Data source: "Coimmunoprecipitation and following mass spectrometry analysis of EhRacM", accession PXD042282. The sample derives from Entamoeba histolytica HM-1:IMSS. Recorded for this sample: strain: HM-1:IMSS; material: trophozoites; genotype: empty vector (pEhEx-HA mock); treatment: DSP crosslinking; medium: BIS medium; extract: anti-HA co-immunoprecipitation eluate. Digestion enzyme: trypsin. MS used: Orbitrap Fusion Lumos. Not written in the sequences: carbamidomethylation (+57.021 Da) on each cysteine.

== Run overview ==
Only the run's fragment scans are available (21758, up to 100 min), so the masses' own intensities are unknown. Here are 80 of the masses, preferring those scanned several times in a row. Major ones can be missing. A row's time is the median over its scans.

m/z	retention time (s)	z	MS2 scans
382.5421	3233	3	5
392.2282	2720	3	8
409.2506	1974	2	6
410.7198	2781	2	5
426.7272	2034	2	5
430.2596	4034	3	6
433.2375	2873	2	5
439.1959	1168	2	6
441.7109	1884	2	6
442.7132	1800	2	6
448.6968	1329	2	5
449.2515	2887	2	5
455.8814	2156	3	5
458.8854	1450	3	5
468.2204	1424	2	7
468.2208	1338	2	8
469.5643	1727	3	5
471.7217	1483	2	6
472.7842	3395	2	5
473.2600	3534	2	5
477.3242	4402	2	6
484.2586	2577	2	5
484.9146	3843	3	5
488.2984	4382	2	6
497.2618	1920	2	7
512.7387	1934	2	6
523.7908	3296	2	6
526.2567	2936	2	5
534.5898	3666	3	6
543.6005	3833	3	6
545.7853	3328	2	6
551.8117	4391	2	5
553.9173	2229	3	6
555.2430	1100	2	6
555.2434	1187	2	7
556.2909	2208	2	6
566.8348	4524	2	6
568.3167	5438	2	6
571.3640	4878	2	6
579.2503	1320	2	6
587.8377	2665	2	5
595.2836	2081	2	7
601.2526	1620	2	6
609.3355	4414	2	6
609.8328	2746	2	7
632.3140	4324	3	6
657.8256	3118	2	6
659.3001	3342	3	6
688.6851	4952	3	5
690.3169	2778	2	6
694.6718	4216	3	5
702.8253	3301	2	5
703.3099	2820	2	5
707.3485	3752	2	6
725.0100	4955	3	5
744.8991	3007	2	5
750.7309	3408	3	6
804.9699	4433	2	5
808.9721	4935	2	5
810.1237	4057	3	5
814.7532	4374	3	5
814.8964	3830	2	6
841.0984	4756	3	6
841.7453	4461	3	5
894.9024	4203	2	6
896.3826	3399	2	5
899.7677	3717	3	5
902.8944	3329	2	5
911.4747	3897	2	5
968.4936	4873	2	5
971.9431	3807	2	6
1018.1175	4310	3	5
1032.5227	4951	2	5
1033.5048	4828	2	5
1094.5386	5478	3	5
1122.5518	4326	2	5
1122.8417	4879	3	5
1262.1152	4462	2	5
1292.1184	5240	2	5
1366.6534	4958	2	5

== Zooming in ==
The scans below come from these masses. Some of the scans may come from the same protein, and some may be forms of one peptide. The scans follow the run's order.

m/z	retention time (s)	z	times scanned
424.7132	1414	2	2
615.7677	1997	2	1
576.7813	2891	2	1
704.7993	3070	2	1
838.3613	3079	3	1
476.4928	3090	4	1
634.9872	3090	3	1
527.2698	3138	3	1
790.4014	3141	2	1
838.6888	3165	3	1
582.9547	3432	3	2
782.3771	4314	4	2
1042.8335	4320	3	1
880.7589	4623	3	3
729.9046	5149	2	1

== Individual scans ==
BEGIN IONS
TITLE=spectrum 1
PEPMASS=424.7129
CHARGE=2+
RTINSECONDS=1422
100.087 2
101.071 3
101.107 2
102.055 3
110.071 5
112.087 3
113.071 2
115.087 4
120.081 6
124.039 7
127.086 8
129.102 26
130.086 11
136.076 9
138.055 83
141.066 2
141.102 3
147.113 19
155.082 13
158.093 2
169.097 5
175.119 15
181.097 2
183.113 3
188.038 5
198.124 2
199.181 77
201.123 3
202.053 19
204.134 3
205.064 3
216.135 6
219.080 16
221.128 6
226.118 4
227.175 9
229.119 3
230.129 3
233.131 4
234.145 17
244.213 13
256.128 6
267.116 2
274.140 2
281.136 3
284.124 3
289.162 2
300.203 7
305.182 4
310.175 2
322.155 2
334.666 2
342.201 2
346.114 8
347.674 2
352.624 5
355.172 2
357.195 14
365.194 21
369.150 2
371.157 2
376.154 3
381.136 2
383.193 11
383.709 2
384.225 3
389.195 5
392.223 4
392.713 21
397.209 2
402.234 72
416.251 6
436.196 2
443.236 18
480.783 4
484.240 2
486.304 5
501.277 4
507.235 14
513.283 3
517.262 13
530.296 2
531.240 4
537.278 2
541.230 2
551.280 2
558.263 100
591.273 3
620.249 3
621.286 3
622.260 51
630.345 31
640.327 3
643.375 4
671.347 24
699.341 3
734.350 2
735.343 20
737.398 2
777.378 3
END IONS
Peak annotations:
- y1, 147.113
- y2, 234.145
- y3, 305.182
- y4, 402.234
- y5, 517.262
- y6, 630.345
- y7, 777.378
- y7^2, 389.195
- b2, 219.080
- y1-H2O, 129.102
- y1-NH3, 130.086
- y2-H2O, 216.135
- y4-H2O, 384.225
- y7-CH4SO^2, 357.195
- b2-CH4SO, 155.082
- b4-CH4SO, 383.193
- b6-CH4SO, 551.280
- precursor-CH4SO^2, 392.713
- internal-PAS, 256.128
- internal-DPA, 284.124
- internal-DPAS, 371.157
- internal-M(ox)LD, 376.154
- internal-LDPA, 397.209
- imm. K, 101.107
Putative peptide: AM(ox)LDPASK
Assignment confidence: high
Protein: Myosin heavy chain (EHI_110180, C4LU72)

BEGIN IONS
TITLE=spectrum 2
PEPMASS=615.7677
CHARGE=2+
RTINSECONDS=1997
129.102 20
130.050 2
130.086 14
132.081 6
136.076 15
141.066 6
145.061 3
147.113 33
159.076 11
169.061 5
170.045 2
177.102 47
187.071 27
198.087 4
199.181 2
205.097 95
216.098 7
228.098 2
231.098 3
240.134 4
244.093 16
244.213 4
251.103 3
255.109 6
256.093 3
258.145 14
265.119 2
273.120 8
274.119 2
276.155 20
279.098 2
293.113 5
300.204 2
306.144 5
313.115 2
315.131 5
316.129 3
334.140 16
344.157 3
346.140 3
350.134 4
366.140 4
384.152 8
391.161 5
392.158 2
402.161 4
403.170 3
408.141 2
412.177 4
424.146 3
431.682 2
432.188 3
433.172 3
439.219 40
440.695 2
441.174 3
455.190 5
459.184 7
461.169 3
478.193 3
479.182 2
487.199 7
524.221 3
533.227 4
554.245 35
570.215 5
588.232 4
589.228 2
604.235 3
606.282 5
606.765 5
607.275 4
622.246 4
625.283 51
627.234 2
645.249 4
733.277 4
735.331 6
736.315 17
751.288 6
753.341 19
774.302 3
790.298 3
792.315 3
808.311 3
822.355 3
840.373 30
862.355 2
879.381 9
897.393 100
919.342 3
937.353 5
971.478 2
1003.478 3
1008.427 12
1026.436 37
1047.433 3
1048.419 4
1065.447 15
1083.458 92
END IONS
Peak annotations:
- y1, 147.113
- y2, 276.155
- y3, 439.219
- y4, 554.245
- y5, 625.283
- y6, 753.341
- y7, 840.373
- y8, 897.393
- y9, 1026.436
- y10, 1083.458
- b2, 205.097
- b3, 334.140
- b4, 391.161
- b5, 478.193
- b8, 792.315
- y1-H2O, 129.102
- y1-NH3, 130.086
- y2-H2O, 258.145
- y5-H2O, 607.275
- y6-H2O, 735.331
- y6-NH3, 736.315
- y7-H2O, 822.355
- y7-NH3^2, 412.177
- y8-H2O, 879.381
- y9-H2O, 1008.427
- y10-H2O, 1065.447
- y10-H2O^2, 533.227
- b3-H2O, 316.129
- b6-NH3, 589.228
- b8-H2O, 774.302
- a2, 177.102
- a3, 306.144
- precursor-H2O^2, 606.765
- internal-GS, 145.061
- internal-GE-CO, 159.076
- internal-GE-H2O, 169.061
- internal-GE, 187.071
- internal-SQ-H2O, 198.087
- internal-SQ, 216.098
- internal-GEG, 244.093
- internal-DY-CO, 251.103
- internal-GSQ-H2O, 255.109
- internal-YE-CO, 265.119
- internal-GSQ, 273.120
- internal-DY, 279.098
- internal-YE, 293.113
- internal-QAD, 315.131
- internal-GSQA, 344.157
- internal-ADY, 350.134
- internal-EGSQ, 402.161
- internal-DYE, 408.141
- imm. Y, 136.076
Putative peptide: FGEGSQADYEK
Assignment confidence: high
Protein: Myosin heavy chain (EHI_110180, C4LU72)

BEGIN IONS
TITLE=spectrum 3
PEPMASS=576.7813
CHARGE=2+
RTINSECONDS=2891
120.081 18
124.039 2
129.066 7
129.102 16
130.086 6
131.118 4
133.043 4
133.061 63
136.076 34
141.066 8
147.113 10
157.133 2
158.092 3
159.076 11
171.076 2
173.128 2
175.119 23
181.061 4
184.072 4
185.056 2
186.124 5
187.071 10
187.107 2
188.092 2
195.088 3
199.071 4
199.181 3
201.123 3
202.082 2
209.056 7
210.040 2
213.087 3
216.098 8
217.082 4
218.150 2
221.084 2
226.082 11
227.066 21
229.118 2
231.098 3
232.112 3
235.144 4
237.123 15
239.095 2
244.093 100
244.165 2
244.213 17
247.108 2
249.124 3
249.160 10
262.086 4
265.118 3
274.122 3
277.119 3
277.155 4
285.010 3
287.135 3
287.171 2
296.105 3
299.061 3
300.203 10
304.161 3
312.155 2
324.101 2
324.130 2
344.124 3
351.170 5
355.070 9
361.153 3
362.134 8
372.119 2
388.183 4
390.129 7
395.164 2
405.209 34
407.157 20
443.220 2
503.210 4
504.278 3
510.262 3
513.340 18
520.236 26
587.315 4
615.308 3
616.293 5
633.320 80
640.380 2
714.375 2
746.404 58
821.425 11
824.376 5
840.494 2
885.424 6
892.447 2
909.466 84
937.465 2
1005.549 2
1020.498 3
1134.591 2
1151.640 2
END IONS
Peak annotations:
- y1, 175.119
- y2, 304.161
- y3, 405.209
- y6, 746.404
- y7, 909.466
- b2, 244.093
- b3, 407.157
- b4, 520.236
- b5, 633.320
- y1-NH3, 158.092
- y2-NH3, 287.135
- y3-NH3, 388.183
- y7-NH3, 892.447
- y8-NH3, 1020.498
- y8-H2O^2, 510.262
- b2-H2O, 226.082
- b2-NH3, 227.066
- b3-NH3, 390.129
- b4-NH3, 503.210
- b5-H2O, 615.308
- b5-NH3, 616.293
- a2, 216.098
- internal-DT-H2O, 199.071
- internal-LD-CO, 201.123
- internal-TE-H2O, 213.087
- internal-DT, 217.082
- internal-LD, 229.118
- internal-TE, 231.098
- internal-YI-CO, 249.160
- internal-YI, 277.155
- imm. Y, 136.076
Putative peptide: DQYILDTER
Assignment confidence: high
Protein: Myosin heavy chain (EHI_110180, C4LU72)

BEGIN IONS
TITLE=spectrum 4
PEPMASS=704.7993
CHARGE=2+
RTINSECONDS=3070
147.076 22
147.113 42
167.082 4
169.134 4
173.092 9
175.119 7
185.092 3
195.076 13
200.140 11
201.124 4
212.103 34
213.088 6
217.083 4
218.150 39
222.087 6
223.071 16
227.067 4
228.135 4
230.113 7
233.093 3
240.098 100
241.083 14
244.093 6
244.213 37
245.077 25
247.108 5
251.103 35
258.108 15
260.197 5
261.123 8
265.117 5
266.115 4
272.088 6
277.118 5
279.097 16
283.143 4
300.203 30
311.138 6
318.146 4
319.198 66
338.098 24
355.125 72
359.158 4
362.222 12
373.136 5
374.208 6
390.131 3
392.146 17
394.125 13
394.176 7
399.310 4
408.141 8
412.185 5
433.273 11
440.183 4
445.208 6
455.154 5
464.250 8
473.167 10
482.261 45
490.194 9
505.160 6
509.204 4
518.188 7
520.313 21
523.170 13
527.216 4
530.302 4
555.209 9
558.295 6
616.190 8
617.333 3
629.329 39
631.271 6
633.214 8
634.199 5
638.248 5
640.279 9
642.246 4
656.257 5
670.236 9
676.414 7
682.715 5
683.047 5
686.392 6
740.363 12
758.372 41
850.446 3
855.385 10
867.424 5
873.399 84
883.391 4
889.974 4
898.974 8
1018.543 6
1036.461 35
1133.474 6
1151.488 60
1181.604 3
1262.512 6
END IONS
Peak annotations:
- y1, 147.113
- y2, 218.150
- y3, 319.198
- y4, 482.261
- y5, 629.329
- y6, 758.372
- y7, 873.399
- y8, 1036.461
- y9, 1151.488
- y10^2, 640.279
- b2, 258.108
- b3, 373.136
- y2-H2O, 200.140
- y2-NH3, 201.124
- y4-H2O, 464.250
- y6-H2O, 740.363
- y7-H2O, 855.385
- y9-H2O, 1133.474
- y10-NH3, 1262.512
- y10-H2O^2, 631.271
- b2-H2O, 240.098
- b2-NH3, 241.083
- b3-H2O, 355.125
- b4-H2O, 518.188
- b5-H2O, 633.214
- b5-NH3, 634.199
- a2, 230.113
- internal-TA, 173.092
- internal-DE-CO, 217.083
- internal-DE-H2O, 227.067
- internal-QD, 244.093
- internal-DE, 245.077
- internal-YT-H2O, 247.108
- internal-DY-CO, 251.103
- internal-YT, 265.117
- internal-EF, 277.118
- internal-DY, 279.097
- internal-FY-CO, 283.143
- internal-FY, 311.138
- internal-YDE-H2O, 390.131
- internal-DEF, 392.146
- internal-DYD, 394.125
- internal-FYT-H2O, 394.176
- internal-YDE, 408.141
- internal-FYT, 412.185
- internal-EFY, 440.183
- internal-DYDE, 523.170
- internal-YDEF, 555.209
Putative peptide: EQDYDEFYTAK
Assignment confidence: high
Protein: Myosin heavy chain (EHI_110180, C4LU72)

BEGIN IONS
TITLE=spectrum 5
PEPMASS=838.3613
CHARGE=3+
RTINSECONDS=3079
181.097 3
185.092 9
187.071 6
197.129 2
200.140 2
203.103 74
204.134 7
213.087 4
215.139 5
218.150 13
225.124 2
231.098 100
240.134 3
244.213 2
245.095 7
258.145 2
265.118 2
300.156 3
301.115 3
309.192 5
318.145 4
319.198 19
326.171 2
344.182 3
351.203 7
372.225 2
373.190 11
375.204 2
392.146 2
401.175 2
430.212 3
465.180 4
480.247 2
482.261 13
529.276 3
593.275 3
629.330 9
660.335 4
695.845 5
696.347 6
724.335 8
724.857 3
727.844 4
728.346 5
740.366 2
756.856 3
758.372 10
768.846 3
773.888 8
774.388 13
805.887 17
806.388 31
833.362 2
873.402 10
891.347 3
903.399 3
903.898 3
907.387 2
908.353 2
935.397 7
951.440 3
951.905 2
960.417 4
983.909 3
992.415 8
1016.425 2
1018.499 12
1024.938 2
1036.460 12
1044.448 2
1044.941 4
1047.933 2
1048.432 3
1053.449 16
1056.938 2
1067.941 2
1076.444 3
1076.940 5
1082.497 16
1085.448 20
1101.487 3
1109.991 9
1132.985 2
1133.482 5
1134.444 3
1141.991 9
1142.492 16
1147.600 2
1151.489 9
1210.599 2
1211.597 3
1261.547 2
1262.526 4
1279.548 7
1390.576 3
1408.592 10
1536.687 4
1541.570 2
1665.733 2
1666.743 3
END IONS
Against scan 4, the neutral mass is about 1104.48 Da heavier. The peaks in common include that scan's y2, y3, y4, y5, y6, y7, y8 and y9.
Peak annotations:
- y2, 218.150
- y3, 319.198
- y4, 482.261
- y5, 629.330
- y6, 758.372
- y7, 873.402
- y8, 1036.460
- y9, 1151.489
- y10, 1279.548
- y11, 1408.592
- y12, 1536.687
- y12^2, 768.846
- y13, 1665.733
- y13^2, 833.362
- y15^2, 935.397
- y16^2, 992.415
- y17^2, 1056.938
- y18^2, 1085.448
- y19^2, 1141.991
- b2, 231.098
- b3, 344.182
- y2-H2O, 200.140
- y6-H2O, 740.366
- y9-H2O, 1133.482
- y10-H2O, 1261.547
- y10-NH3, 1262.526
- y11-H2O, 1390.576
- y15-CH4SO^2, 903.399
- y16-CH4SO^2, 960.417
- y16-NH3^2, 983.909
- y17-CH4SO^2, 1024.938
- y17-H2O^2, 1047.933
- y17-NH3^2, 1048.432
- y18-CH4SO^2, 1053.449
- y18-H2O^2, 1076.444
- y18-NH3^2, 1076.940
- y19-CH4SO^2, 1109.991
- y19-H2O^2, 1132.985
- b2-H2O, 213.087
- b3-H2O, 326.171
- a2, 203.103
- internal-GE, 187.071
- internal-EK-H2O, 240.134
- internal-EK, 258.145
- internal-YT, 265.118
- internal-EIG, 300.156
- internal-GEN, 301.115
- internal-DEF, 392.146
- y15-CH4SO^2 isotope, 903.898
- y19^2 isotope, 1142.492
- y13 isotope, 1666.743
Putative peptide: TEIGENGM(ox)EKEQDYDEFYTAK
Assignment confidence: high
Protein: Myosin heavy chain (EHI_110180, C4LU72)

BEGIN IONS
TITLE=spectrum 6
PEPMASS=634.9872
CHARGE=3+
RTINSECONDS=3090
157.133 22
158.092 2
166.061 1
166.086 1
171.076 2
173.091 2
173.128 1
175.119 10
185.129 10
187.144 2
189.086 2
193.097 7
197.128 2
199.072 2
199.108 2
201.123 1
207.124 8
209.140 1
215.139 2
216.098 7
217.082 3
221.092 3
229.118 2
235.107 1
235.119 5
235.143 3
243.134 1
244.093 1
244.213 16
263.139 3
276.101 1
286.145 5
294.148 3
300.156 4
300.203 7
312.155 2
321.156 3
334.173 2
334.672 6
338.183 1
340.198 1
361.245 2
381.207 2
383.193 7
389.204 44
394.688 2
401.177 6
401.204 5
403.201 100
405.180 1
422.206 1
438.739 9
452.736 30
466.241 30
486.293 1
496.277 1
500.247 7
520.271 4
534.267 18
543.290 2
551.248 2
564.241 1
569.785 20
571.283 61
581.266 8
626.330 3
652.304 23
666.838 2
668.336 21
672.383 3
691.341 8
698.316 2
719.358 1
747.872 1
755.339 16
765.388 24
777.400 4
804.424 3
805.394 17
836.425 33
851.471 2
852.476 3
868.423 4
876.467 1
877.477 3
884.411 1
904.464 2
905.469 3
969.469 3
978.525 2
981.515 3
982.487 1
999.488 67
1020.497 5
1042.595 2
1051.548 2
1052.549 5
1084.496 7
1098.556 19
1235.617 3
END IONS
Peak annotations:
- y1, 175.119
- y2, 338.183
- y4, 466.241
- y5, 581.266
- y6, 652.304
- y7, 765.388
- y8, 836.425
- y9, 999.488
- y10, 1098.556
- y11, 1235.617
- y12^2, 666.838
- b3, 401.177
- b4, 500.247
- b5, 571.283
- b5^2, 286.145
- b6, 668.336
- b6^2, 334.672
- b7, 805.394
- b7^2, 403.201
- b8, 904.464
- b8^2, 452.736
- b9^2, 534.267
- b10^2, 569.785
- b11^2, 626.330
- b13^2, 719.358
- b14^2, 747.872
- y1-NH3, 158.092
- y2-NH3, 321.156
- y5-NH3, 564.241
- b7-NH3^2, 394.688
- a5, 543.290
- a7, 777.400
- a8, 876.467
- internal-AI-CO, 157.133
- internal-AI, 185.129
- internal-PH-CO, 207.124
- internal-YA, 235.107
- internal-PH, 235.119
- internal-VY-CO, 235.143
- internal-ADG, 244.093
- internal-VY, 263.139
- internal-IAD, 300.156
- internal-VYA, 334.173
- internal-DVAP, 383.193
Putative peptide: REDVAPHVYAIADGAYR
Assignment confidence: high
Protein: Myosin heavy chain (EHI_110180, C4LU72)

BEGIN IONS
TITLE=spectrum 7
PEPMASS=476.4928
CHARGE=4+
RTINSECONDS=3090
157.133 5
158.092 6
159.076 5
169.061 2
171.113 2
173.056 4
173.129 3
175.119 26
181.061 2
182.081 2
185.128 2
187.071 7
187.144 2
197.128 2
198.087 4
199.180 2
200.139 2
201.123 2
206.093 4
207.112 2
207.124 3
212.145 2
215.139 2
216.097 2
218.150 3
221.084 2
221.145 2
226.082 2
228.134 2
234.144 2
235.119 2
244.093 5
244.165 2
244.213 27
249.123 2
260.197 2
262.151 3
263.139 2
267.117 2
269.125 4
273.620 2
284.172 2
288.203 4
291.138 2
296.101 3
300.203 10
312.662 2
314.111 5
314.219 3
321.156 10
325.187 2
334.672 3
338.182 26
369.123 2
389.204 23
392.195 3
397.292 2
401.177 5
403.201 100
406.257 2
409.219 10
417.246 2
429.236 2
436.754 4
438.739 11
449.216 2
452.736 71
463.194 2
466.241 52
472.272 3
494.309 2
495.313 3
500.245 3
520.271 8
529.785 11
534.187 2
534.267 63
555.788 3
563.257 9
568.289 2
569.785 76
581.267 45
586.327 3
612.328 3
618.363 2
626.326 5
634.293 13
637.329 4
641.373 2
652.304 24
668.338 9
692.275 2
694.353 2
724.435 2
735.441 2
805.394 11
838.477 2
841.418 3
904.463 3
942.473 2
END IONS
Same neutral mass as scan 6, in a different charge state and at about the same time. Recurring here: scan 6's b9^2, b10^2, b11^2, y1, y2, y4, y5 and y6.
Peak annotations:
- y1, 175.119
- y2, 338.182
- y3, 409.219
- y4, 466.241
- y5, 581.267
- y5^2, 291.138
- y6, 652.304
- b3, 401.177
- b4, 500.245
- b6, 668.338
- b6^2, 334.672
- b7, 805.394
- b7^2, 403.201
- b8, 904.463
- b8^2, 452.736
- b9^2, 534.267
- b10^2, 569.785
- b11^2, 626.326
- y1-NH3, 158.092
- y2-NH3, 321.156
- y3-NH3, 392.195
- y4-NH3, 449.216
- y5-H2O, 563.257
- y6-H2O, 634.293
- b2-NH3, 269.125
- internal-AI-CO, 157.133
- internal-AD-CO, 159.076
- internal-VA, 171.113
- internal-DG, 173.056
- internal-AI, 185.128
- internal-AD, 187.071
- internal-PH-CO, 207.124
- internal-PH, 235.119
- internal-ADG, 244.093
- internal-VY, 263.139
- internal-PHVYA, 568.289
Putative peptide: REDVAPHVYAIADGAYR
Assignment confidence: high
Protein: Myosin heavy chain (EHI_110180, C4LU72)

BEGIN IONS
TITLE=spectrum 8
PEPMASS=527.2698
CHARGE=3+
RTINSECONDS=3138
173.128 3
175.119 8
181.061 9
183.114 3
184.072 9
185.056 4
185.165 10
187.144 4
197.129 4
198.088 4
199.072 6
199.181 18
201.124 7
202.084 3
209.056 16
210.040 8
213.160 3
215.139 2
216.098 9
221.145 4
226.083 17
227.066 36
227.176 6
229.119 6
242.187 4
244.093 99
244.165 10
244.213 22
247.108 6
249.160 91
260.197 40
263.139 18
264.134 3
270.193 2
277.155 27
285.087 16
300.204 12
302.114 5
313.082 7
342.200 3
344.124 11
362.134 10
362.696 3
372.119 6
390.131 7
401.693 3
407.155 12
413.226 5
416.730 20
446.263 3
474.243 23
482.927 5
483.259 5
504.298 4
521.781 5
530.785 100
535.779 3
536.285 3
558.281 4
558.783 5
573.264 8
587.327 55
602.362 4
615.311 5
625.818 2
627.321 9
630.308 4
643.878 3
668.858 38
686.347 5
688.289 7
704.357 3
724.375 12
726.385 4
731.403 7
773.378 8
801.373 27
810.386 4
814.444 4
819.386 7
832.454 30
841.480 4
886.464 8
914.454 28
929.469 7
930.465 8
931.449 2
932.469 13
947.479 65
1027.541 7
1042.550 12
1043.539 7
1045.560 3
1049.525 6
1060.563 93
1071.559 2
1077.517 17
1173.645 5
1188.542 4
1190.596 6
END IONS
Against scan 3, the neutral mass is about 427.24 Da heavier. Shared peaks include that scan's b2 and b3. Moved by the same mass: scan 3's y1 to 602.362 (y5 here), y2 to 731.403 (y6 here), y3 to 832.454 (y7 here), y6 to 1173.645 (y10 here).
Peak annotations:
- y2, 260.197
- y4, 446.263
- y5, 602.362
- y6, 731.403
- y7, 832.454
- y7^2, 416.730
- y8, 947.479
- y8^2, 474.243
- y9, 1060.563
- y9^2, 530.785
- y10, 1173.645
- y10^2, 587.327
- y11^2, 668.858
- b2, 244.093
- b3, 407.155
- y2-H2O, 242.187
- y7-H2O, 814.444
- y8-H2O, 929.469
- y9-H2O, 1042.550
- y9-NH3, 1043.539
- y9-H2O^2, 521.781
- y12-NH3^2, 724.375
- b2-H2O, 226.083
- b2-NH3, 227.066
- b3-NH3, 390.131
- b5-H2O, 615.311
- a2, 216.098
- internal-IL-CO, 199.181
- internal-LD-CO, 201.124
- internal-IL, 227.176
- internal-LD, 229.119
- internal-YI-CO, 249.160
- internal-YI, 277.155
- internal-ILD, 342.200
- y8-H2O isotope, 930.465
Putative peptide: DQYILDTERGELK
Assignment confidence: high
Protein: Myosin heavy chain (EHI_110180, C4LU72)

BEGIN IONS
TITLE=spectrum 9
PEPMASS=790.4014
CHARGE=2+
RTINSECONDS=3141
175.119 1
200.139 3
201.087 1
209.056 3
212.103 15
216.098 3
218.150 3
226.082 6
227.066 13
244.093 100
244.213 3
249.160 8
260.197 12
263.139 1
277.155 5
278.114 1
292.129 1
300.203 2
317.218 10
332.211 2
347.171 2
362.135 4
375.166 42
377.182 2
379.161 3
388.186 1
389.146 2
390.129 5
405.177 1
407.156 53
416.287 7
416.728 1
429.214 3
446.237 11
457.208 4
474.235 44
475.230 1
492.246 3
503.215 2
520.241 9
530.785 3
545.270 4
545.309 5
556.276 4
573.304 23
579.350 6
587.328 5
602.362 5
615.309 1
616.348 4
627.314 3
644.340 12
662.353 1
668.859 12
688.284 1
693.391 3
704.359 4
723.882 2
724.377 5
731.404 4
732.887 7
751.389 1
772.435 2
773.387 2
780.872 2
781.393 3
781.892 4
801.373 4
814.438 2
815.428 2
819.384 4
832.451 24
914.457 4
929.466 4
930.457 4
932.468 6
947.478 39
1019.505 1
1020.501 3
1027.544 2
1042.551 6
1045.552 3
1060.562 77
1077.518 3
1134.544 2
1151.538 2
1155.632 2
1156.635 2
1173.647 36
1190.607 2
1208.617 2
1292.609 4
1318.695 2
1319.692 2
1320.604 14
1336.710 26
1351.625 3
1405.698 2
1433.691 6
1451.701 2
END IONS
The same neutral mass as scan 8, at another charge and at about the same time. Recurring here: that scan's y7, y7^2, y8, y9, y9^2, y10, y10^2 and y11^2.
Peak annotations:
- y2, 260.197
- y5, 602.362
- y6, 731.404
- y7, 832.451
- y7^2, 416.728
- y8, 947.478
- y9, 1060.562
- y9^2, 530.785
- y10, 1173.647
- y10^2, 587.328
- y11, 1336.710
- y11^2, 668.859
- y12^2, 732.887
- b2, 244.093
- b3, 407.156
- b4, 520.241
- b9, 1134.544
- b11, 1320.604
- b12, 1433.691
- y7-H2O, 814.438
- y7-NH3, 815.428
- y8-H2O, 929.466
- y8-NH3, 930.457
- y9-H2O, 1042.551
- y10-H2O, 1155.632
- y11-H2O, 1318.695
- y11-NH3, 1319.692
- y12-H2O^2, 723.882
- y12-NH3^2, 724.377
- b2-H2O, 226.082
- b2-NH3, 227.066
- b3-H2O, 389.146
- b3-NH3, 390.129
- b4-NH3, 503.215
- b5-H2O, 615.309
- a2, 216.098
- a3, 379.161
- a4, 492.246
- a11, 1292.609
- a12, 1405.698
- precursor-H2O^2, 781.393
- precursor-NH3^2, 781.892
- internal-YI-CO, 249.160
- internal-YI, 277.155
- internal-QY, 292.129
- y10-H2O isotope, 1156.635
Putative peptide: DQYILDTERGELK
Assignment confidence: high
Protein: Myosin heavy chain (EHI_110180, C4LU72)

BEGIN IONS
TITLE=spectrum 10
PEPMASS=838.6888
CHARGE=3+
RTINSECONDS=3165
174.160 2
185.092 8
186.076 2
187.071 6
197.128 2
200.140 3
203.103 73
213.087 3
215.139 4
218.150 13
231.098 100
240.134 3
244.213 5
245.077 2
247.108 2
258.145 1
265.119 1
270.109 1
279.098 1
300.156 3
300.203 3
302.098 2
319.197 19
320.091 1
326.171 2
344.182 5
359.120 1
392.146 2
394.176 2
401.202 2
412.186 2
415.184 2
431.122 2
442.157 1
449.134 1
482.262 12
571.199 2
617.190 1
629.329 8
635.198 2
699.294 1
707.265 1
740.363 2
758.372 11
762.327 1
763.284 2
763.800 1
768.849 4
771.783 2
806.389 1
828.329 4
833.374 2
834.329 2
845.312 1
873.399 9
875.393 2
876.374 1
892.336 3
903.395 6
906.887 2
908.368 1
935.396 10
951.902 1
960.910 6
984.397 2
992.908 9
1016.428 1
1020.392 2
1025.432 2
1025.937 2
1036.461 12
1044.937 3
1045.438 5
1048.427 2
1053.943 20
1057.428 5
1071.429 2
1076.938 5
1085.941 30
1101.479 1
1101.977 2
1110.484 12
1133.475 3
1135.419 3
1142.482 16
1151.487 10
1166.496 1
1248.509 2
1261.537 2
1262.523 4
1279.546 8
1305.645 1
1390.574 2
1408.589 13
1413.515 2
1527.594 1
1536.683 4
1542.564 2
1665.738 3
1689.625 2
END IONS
Relative to scan 5, the neutral mass is about 0.98 Da heavier. Recurring here: that scan's y9, y10, y11, y12, y12^2, y13, y13^2 and y15^2. Moved by the same mass, divided by the ion's charge: that scan's y16^2 to 992.908, y17^2 to 1057.428, y18^2 to 1085.941, y19^2 to 1142.482.
Peak annotations:
- y2, 218.150
- y3, 319.197
- y4, 482.262
- y5, 629.329
- y6, 758.372
- y7, 873.399
- y8, 1036.461
- y9, 1151.487
- y10, 1279.546
- y11, 1408.589
- y12, 1536.683
- y12^2, 768.849
- y13, 1665.738
- y13^2, 833.374
- y14^2, 906.887
- y15^2, 935.396
- y16^2, 992.908
- y17^2, 1057.428
- y18^2, 1085.941
- y19^2, 1142.482
- b2, 231.098
- b3, 344.182
- b4, 401.202
- y2-H2O, 200.140
- y6-H2O, 740.363
- y9-H2O, 1133.475
- y10-H2O, 1261.537
- y10-NH3, 1262.523
- y11-H2O, 1390.574
- y15-CH4SO^2, 903.395
- y16-CH4SO^2, 960.910
- y16-NH3^2, 984.397
- y17-CH4SO^2, 1025.432
- y17-H2O^2, 1048.427
- y18-CH4SO^2, 1053.943
- y18-H2O^2, 1076.938
- y19-CH4SO^2, 1110.484
- b2-H2O, 213.087
- b3-H2O, 326.171
- a2, 203.103
- internal-GE, 187.071
- internal-EK-H2O, 240.134
- internal-EN(deam), 245.077
- internal-YT-H2O, 247.108
- internal-EK, 258.145
- internal-YT, 265.119
- internal-DY, 279.098
- internal-EIG, 300.156
- internal-GEN(deam), 302.098
- internal-N(deam)GM(ox), 320.091
- internal-GEN(deam)G, 359.120
- internal-DEF, 392.146
- internal-FYT-H2O, 394.176
- internal-FYT, 412.186
- internal-IGEN(deam), 415.184
- internal-EN(deam)GM(ox), 449.134
- y17-CH4SO^2 isotope, 1025.937
Putative peptide: TEIGEN(deam)GM(ox)EKEQDYDEFYTAK
Assignment confidence: high
Protein: Myosin heavy chain (EHI_110180, C4LU72)

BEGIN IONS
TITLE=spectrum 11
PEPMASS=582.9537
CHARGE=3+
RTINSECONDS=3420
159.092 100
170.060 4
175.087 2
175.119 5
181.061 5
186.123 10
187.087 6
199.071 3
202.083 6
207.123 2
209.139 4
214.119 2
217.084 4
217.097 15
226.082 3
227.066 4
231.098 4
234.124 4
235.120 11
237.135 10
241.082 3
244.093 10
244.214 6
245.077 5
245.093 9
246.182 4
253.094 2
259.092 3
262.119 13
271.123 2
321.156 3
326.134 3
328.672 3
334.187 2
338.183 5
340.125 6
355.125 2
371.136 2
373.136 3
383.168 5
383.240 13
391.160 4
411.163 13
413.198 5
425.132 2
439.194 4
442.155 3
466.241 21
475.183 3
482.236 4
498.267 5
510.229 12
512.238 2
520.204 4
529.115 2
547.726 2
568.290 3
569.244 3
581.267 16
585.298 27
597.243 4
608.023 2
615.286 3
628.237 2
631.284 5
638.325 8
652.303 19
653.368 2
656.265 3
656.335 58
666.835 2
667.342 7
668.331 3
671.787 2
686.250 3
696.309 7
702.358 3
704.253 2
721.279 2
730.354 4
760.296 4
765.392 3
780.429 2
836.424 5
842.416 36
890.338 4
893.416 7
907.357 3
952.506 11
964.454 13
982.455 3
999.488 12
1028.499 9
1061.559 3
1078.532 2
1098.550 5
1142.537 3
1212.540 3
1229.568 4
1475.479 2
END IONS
Compared with scan 6, the neutral mass is about 156.10 Da lighter. Recurring here: scan 6's y4, y5, y6, y7, y8, y9, y10 and y12^2. Moved by the same mass: scan 6's b3 to 245.077 (b2 here), b6 to 512.238 (b5 here).
Peak annotations:
- y1, 175.119
- y2, 338.183
- y4, 466.241
- y5, 581.267
- y6, 652.303
- y7, 765.392
- y8, 836.424
- y9, 999.488
- y10, 1098.550
- y12^2, 666.835
- y13^2, 702.358
- b2, 245.077
- b5, 512.238
- b9, 982.455
- y2-NH3, 321.156
- b2-H2O, 227.066
- b3-H2O, 326.134
- b6-H2O, 631.284
- b7-H2O, 730.354
- b8-H2O, 893.416
- b9-H2O, 964.454
- a2, 217.084
- internal-ADG, 244.093
- internal-PHV, 334.187
- internal-PHVYA, 568.290
Putative peptide: EDVAPHVYAIADGAYR
Assignment confidence: high
Protein: Myosin heavy chain (EHI_110180, C4LU72)
Probably mixed in: FNEESNWWASDHVK (3+, m/z 583.59): y2 246.182, b2 262.119, y3 383.240, b3 391.160, y4 498.267, b4 520.204, y5 585.298, y6 656.335, b6 721.279, y7 842.416, b7 907.357, y8 1028.499, y9 1142.537, y10 1229.568

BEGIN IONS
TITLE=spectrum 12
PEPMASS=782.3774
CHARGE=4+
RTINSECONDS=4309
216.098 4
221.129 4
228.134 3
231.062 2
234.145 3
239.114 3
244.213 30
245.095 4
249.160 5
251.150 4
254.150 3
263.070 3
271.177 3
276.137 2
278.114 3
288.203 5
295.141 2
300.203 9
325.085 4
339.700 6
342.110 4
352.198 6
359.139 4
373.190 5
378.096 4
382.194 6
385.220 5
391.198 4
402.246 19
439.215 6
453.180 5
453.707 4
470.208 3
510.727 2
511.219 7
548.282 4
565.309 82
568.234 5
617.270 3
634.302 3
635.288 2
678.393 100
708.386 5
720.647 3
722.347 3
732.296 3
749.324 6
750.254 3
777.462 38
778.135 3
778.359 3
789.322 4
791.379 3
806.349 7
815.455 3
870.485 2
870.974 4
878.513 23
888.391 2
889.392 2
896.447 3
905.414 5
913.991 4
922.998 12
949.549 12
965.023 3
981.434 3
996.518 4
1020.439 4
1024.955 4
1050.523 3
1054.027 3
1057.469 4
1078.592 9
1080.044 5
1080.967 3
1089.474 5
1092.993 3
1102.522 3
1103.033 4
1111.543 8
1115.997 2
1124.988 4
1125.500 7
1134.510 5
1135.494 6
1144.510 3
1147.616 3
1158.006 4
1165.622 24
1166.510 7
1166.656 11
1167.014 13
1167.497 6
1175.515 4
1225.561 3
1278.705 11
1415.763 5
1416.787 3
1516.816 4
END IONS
Peak annotations:
- y2, 288.203
- y3, 402.246
- y4, 565.309
- y5, 678.393
- y5^2, 339.700
- y6, 777.462
- y7, 878.513
- y8, 949.549
- y9, 1078.592
- y10, 1165.622
- y11, 1278.705
- y12, 1415.763
- y12^2, 708.386
- y13, 1516.816
- y14^2, 815.455
- y16^2, 922.998
- y17^2, 996.518
- y18^2, 1054.027
- y19^2, 1111.543
- b3, 359.139
- b5, 634.302
- b6, 749.324
- b7, 806.349
- b8, 905.414
- b9, 1020.439
- b9^2, 510.727
- b10^2, 568.234
- b17^2, 981.434
- b18^2, 1024.955
- b19^2, 1089.474
- b20^2, 1124.988
- b21^2, 1175.515
- y2-NH3, 271.177
- y3-NH3, 385.220
- y4-NH3, 548.282
- y10-H2O, 1147.616
- y15-NH3^2, 870.974
- y16-H2O^2, 913.991
- y19-NH3^2, 1103.033
- b3-CH4SO, 295.141
- b3-NH3, 342.110
- b4-NH3, 470.208
- b5-NH3, 617.270
- b6-NH3, 732.296
- b7-NH3, 789.322
- b8-NH3, 888.391
- b19-NH3^2, 1080.967
- b20-H2O^2, 1115.997
- b21-H2O^2, 1166.510
- b21-NH3^2, 1167.014
- a7, 778.359
- internal-SQ, 216.098
- internal-NL, 228.134
- internal-DD, 231.062
- internal-TH, 239.114
- internal-PM(ox), 245.095
- internal-HL, 251.150
- internal-DM(ox), 263.070
- internal-M(ox)K, 276.137
- internal-YN, 278.114
- internal-LTH, 352.198
- internal-PM(ox)K, 373.190
- internal-DDM(ox), 378.096
- internal-KFD, 391.198
- internal-PM(ox)KFD, 635.288
- b8-NH3 isotope, 889.392
- b20^2 isotope, 1125.500
Putative peptide: NPM(ox)KFDGVDDM(ox)SQLTHLSEATVLYNLR
Assignment confidence: high
Protein: Myosin heavy chain (EHI_110180, C4LU72)

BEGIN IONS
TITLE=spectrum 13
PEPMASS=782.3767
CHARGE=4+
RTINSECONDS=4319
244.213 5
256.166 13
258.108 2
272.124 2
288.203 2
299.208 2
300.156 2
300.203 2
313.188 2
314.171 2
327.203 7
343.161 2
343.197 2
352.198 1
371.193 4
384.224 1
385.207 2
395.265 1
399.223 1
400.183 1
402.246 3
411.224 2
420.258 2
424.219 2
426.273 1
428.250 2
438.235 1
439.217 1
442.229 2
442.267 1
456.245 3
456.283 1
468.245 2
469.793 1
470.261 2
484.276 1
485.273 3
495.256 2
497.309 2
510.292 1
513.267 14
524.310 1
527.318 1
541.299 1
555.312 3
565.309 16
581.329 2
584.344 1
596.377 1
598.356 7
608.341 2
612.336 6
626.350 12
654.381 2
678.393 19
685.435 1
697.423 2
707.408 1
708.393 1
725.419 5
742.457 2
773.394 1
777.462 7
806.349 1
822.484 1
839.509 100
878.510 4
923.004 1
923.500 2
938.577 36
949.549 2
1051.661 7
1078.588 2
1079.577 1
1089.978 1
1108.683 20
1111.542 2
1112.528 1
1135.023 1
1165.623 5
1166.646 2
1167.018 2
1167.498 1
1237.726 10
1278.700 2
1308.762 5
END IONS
The same precursor as scan 12 and at about the same time. Shared peaks include scan 12's y6, y7, y8, y9, y10, y11, y16^2 and y19^2.
Peak annotations:
- y2, 288.203
- y3, 402.246
- y4, 565.309
- y5, 678.393
- y6, 777.462
- y7, 878.510
- y8, 949.549
- y9, 1078.588
- y10, 1165.623
- y11, 1278.700
- y16^2, 923.004
- y19^2, 1111.542
- b7, 806.349
- y16^2 isotope, 923.500
Putative peptide: NPM(ox)KFDGVDDM(ox)SQLTHLSEATVLYNLR
Assignment confidence: high
Protein: Myosin heavy chain (EHI_110180, C4LU72)

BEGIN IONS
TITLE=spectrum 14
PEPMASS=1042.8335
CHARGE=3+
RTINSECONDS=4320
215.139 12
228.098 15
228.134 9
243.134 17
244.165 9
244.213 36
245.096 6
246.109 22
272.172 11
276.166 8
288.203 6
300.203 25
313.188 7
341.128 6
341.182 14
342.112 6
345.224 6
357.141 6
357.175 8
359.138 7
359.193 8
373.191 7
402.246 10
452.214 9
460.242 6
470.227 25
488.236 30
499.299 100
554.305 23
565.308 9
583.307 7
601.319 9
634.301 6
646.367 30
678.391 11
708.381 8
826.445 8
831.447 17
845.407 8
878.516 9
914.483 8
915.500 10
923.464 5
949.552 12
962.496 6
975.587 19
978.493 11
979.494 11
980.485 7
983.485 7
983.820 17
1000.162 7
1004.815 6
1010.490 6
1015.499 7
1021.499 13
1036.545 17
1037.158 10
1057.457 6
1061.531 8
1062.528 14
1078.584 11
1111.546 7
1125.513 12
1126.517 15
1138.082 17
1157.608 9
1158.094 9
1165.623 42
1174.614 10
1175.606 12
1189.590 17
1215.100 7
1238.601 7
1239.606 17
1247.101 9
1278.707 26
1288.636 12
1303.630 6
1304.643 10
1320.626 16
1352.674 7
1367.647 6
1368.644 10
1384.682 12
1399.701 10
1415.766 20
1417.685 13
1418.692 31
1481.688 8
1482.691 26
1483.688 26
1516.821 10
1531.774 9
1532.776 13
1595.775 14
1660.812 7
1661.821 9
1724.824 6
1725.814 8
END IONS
The same neutral mass as scan 13, at another charge and at about the same time. The peaks in common include that scan's y4, y5, y7, y8, y9, y10, y11 and y19^2.
Peak annotations:
- y2, 288.203
- y3, 402.246
- y4, 565.308
- y5, 678.391
- y7, 878.516
- y8, 949.552
- y9, 1078.584
- y10, 1165.623
- y10^2, 583.307
- y11, 1278.707
- y12, 1415.766
- y12^2, 708.381
- y13, 1516.821
- y19^2, 1111.546
- y21^2, 1189.590
- y22^2, 1247.101
- y23^2, 1320.626
- y24^2, 1384.682
- y26^3, 1004.815
- b3, 359.138
- b5, 634.301
- y16-NH3^2, 914.483
- y22-CH4SO^2, 1215.100
- y22-NH3^2, 1238.601
- y23-CH4SO^2, 1288.636
- y24-CH4SO^2, 1352.674
- b3-H2O, 341.128
- b3-NH3, 342.112
- precursor-CH4SO^3, 1021.499
- precursor-NH3^3, 1037.158
- internal-PM(ox)K, 373.191
Putative peptide: NPM(ox)KFDGVDDM(ox)SQLTHLSEATVLYNLR
Assignment confidence: high
Protein: Myosin heavy chain (EHI_110180, C4LU72)
Probably mixed in: SGTLEINELM(ox)M(ox)GQFPGGIR (2+, m/z 1041.50): b3 246.109, y3 345.224, b4 359.193, b5 488.236, y5 499.299, b6 601.319, y6 646.367, y8 831.447, y10 1125.513, y12 1367.647, y13 1481.688

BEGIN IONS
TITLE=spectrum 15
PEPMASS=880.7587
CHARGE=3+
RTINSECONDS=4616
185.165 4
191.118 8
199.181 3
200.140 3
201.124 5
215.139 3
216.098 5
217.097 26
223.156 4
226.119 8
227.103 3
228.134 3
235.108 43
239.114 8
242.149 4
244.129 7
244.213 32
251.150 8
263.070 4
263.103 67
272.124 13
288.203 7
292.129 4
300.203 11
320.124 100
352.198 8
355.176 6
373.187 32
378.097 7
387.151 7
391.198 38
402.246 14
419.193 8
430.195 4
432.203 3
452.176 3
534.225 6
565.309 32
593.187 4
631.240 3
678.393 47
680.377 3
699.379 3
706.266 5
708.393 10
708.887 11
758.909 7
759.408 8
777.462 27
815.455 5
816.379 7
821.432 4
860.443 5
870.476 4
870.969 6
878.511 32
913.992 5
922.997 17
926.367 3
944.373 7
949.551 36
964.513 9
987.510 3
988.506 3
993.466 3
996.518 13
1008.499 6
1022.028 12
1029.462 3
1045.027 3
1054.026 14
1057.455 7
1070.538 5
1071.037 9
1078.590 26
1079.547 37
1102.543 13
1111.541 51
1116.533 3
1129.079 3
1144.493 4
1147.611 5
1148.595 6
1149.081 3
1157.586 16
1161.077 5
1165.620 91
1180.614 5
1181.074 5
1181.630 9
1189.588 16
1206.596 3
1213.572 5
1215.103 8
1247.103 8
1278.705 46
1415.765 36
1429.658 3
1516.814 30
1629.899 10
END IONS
Against scan 13, this peptide measures about 486.22 Da lighter. Recurring here: that scan's y6, y7, y8, y9, y10, y11, y16^2 and y19^2. Moved by the same mass: that scan's b7 to 320.124 (b3 here).
Peak annotations:
- y2, 288.203
- y3, 402.246
- y4, 565.309
- y5, 678.393
- y6, 777.462
- y7, 878.511
- y8, 949.551
- y9, 1078.590
- y10, 1165.620
- y11, 1278.705
- y12, 1415.765
- y12^2, 708.393
- y13, 1516.814
- y13^2, 758.909
- y14, 1629.899
- y14^2, 815.455
- y16^2, 922.997
- y17^2, 996.518
- y18^2, 1054.026
- y19^2, 1111.541
- y20^2, 1161.077
- y21^2, 1189.588
- y22^2, 1247.103
- b2, 263.103
- b3, 320.124
- b4, 419.193
- b5, 534.225
- y10-H2O, 1147.611
- y10-NH3, 1148.595
- y12-H2O^2, 699.379
- y15-H2O^2, 870.476
- y15-NH3^2, 870.969
- y16-H2O^2, 913.992
- y17-CH4SO^2, 964.513
- y17-H2O^2, 987.510
- y18-CH4SO^2, 1022.028
- y18-H2O^2, 1045.027
- y19-CH4SO^2, 1079.547
- y19-H2O^2, 1102.543
- y20-CH4SO^2, 1129.079
- y21-CH4SO^2, 1157.586
- y21-NH3^2, 1181.074
- y22-CH4SO^2, 1215.103
- b6-H2O, 631.240
- a2, 235.108
- a3, 292.129
- a4, 391.198
- internal-NL-CO, 200.140
- internal-LS, 201.124
- internal-LT, 215.139
- internal-SQ, 216.098
- internal-HL-CO, 223.156
- internal-NL, 228.134
- internal-TH, 239.114
- internal-QL, 242.149
- internal-HL, 251.150
- internal-DM(ox), 263.070
- internal-DGV, 272.124
- internal-LTH, 352.198
- internal-DDM(ox), 378.097
- internal-DGVD, 387.151
- y13^2 isotope, 759.408
Putative peptide: FDGVDDM(ox)SQLTHLSEATVLYNLR
Assignment confidence: high
Protein: Myosin heavy chain (EHI_110180, C4LU72)

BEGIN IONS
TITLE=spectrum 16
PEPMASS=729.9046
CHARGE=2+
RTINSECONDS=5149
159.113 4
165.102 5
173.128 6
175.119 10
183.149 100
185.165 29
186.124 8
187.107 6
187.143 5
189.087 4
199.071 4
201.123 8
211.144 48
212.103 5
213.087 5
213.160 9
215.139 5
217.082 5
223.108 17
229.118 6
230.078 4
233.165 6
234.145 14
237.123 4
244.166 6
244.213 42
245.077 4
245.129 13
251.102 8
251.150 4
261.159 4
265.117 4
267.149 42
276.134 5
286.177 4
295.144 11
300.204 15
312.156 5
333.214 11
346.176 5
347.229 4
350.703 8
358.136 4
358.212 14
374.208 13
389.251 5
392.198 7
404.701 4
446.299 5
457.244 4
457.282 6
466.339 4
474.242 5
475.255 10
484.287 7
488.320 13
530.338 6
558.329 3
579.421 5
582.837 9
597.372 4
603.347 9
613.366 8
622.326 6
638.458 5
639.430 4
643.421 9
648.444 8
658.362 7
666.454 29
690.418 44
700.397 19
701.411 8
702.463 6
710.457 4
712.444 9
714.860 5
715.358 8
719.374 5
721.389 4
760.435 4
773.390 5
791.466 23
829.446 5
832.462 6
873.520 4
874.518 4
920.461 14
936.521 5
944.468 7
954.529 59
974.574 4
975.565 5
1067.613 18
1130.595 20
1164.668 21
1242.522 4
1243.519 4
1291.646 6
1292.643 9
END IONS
Peak annotations:
- y2, 234.145
- y3, 333.214
- y4, 446.299
- y6, 690.418
- y7, 791.466
- y8, 954.529
- y9, 1067.613
- y10, 1164.668
- y10^2, 582.837
- b2, 295.144
- b3, 392.198
- y8-H2O, 936.521
- a2, 267.149
- precursor-NH3^2, 721.389
- internal-TPF, 346.176
- internal-FPI, 358.212
- internal-PIY, 374.208
- internal-PFIV, 457.282
- internal-PIYT, 475.255
- internal-PIYTPF, 719.374
Putative peptide: FFPIYTPFIVSK
Assignment confidence: high
Protein: Myosin heavy chain (EHI_110180, C4LU72)

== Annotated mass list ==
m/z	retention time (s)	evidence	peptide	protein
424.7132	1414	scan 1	AM(ox)LDPASK	Myosin heavy chain (C4LU72)
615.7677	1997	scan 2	FGEGSQADYEK	Myosin heavy chain (C4LU72)
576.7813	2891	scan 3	DQYILDTER	Myosin heavy chain (C4LU72)
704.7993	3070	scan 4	EQDYDEFYTAK	Myosin heavy chain (C4LU72)
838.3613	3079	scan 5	TEIGENGM(ox)EKEQDYDEFYTAK	Myosin heavy chain (C4LU72)
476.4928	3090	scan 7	REDVAPHVYAIADGAYR	Myosin heavy chain (C4LU72)
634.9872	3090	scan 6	REDVAPHVYAIADGAYR	Myosin heavy chain (C4LU72)
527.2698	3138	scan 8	DQYILDTERGELK	Myosin heavy chain (C4LU72)
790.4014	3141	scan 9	DQYILDTERGELK	Myosin heavy chain (C4LU72)
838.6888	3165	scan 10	TEIGEN(deam)GM(ox)EKEQDYDEFYTAK	Myosin heavy chain (C4LU72)
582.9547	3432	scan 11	EDVAPHVYAIADGAYR	Myosin heavy chain (C4LU72)
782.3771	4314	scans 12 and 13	NPM(ox)KFDGVDDM(ox)SQLTHLSEATVLYNLR	Myosin heavy chain (C4LU72)
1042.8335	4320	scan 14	NPM(ox)KFDGVDDM(ox)SQLTHLSEATVLYNLR	Myosin heavy chain (C4LU72)
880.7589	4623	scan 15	FDGVDDM(ox)SQLTHLSEATVLYNLR	Myosin heavy chain (C4LU72)
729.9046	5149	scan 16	FFPIYTPFIVSK	Myosin heavy chain (C4LU72)

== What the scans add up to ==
- Scans 1, 2, 3, 4, 5, 6, 7, 8, 9, 10, 11, 12, 13, 14, 15 and 16: 11 peptides of Myosin heavy chain (EHI_110180, C4LU72). These scans cover residues 5-15, 46-66, 73-85, 95-121, 145-156 and 162-186 of its 2151 residues.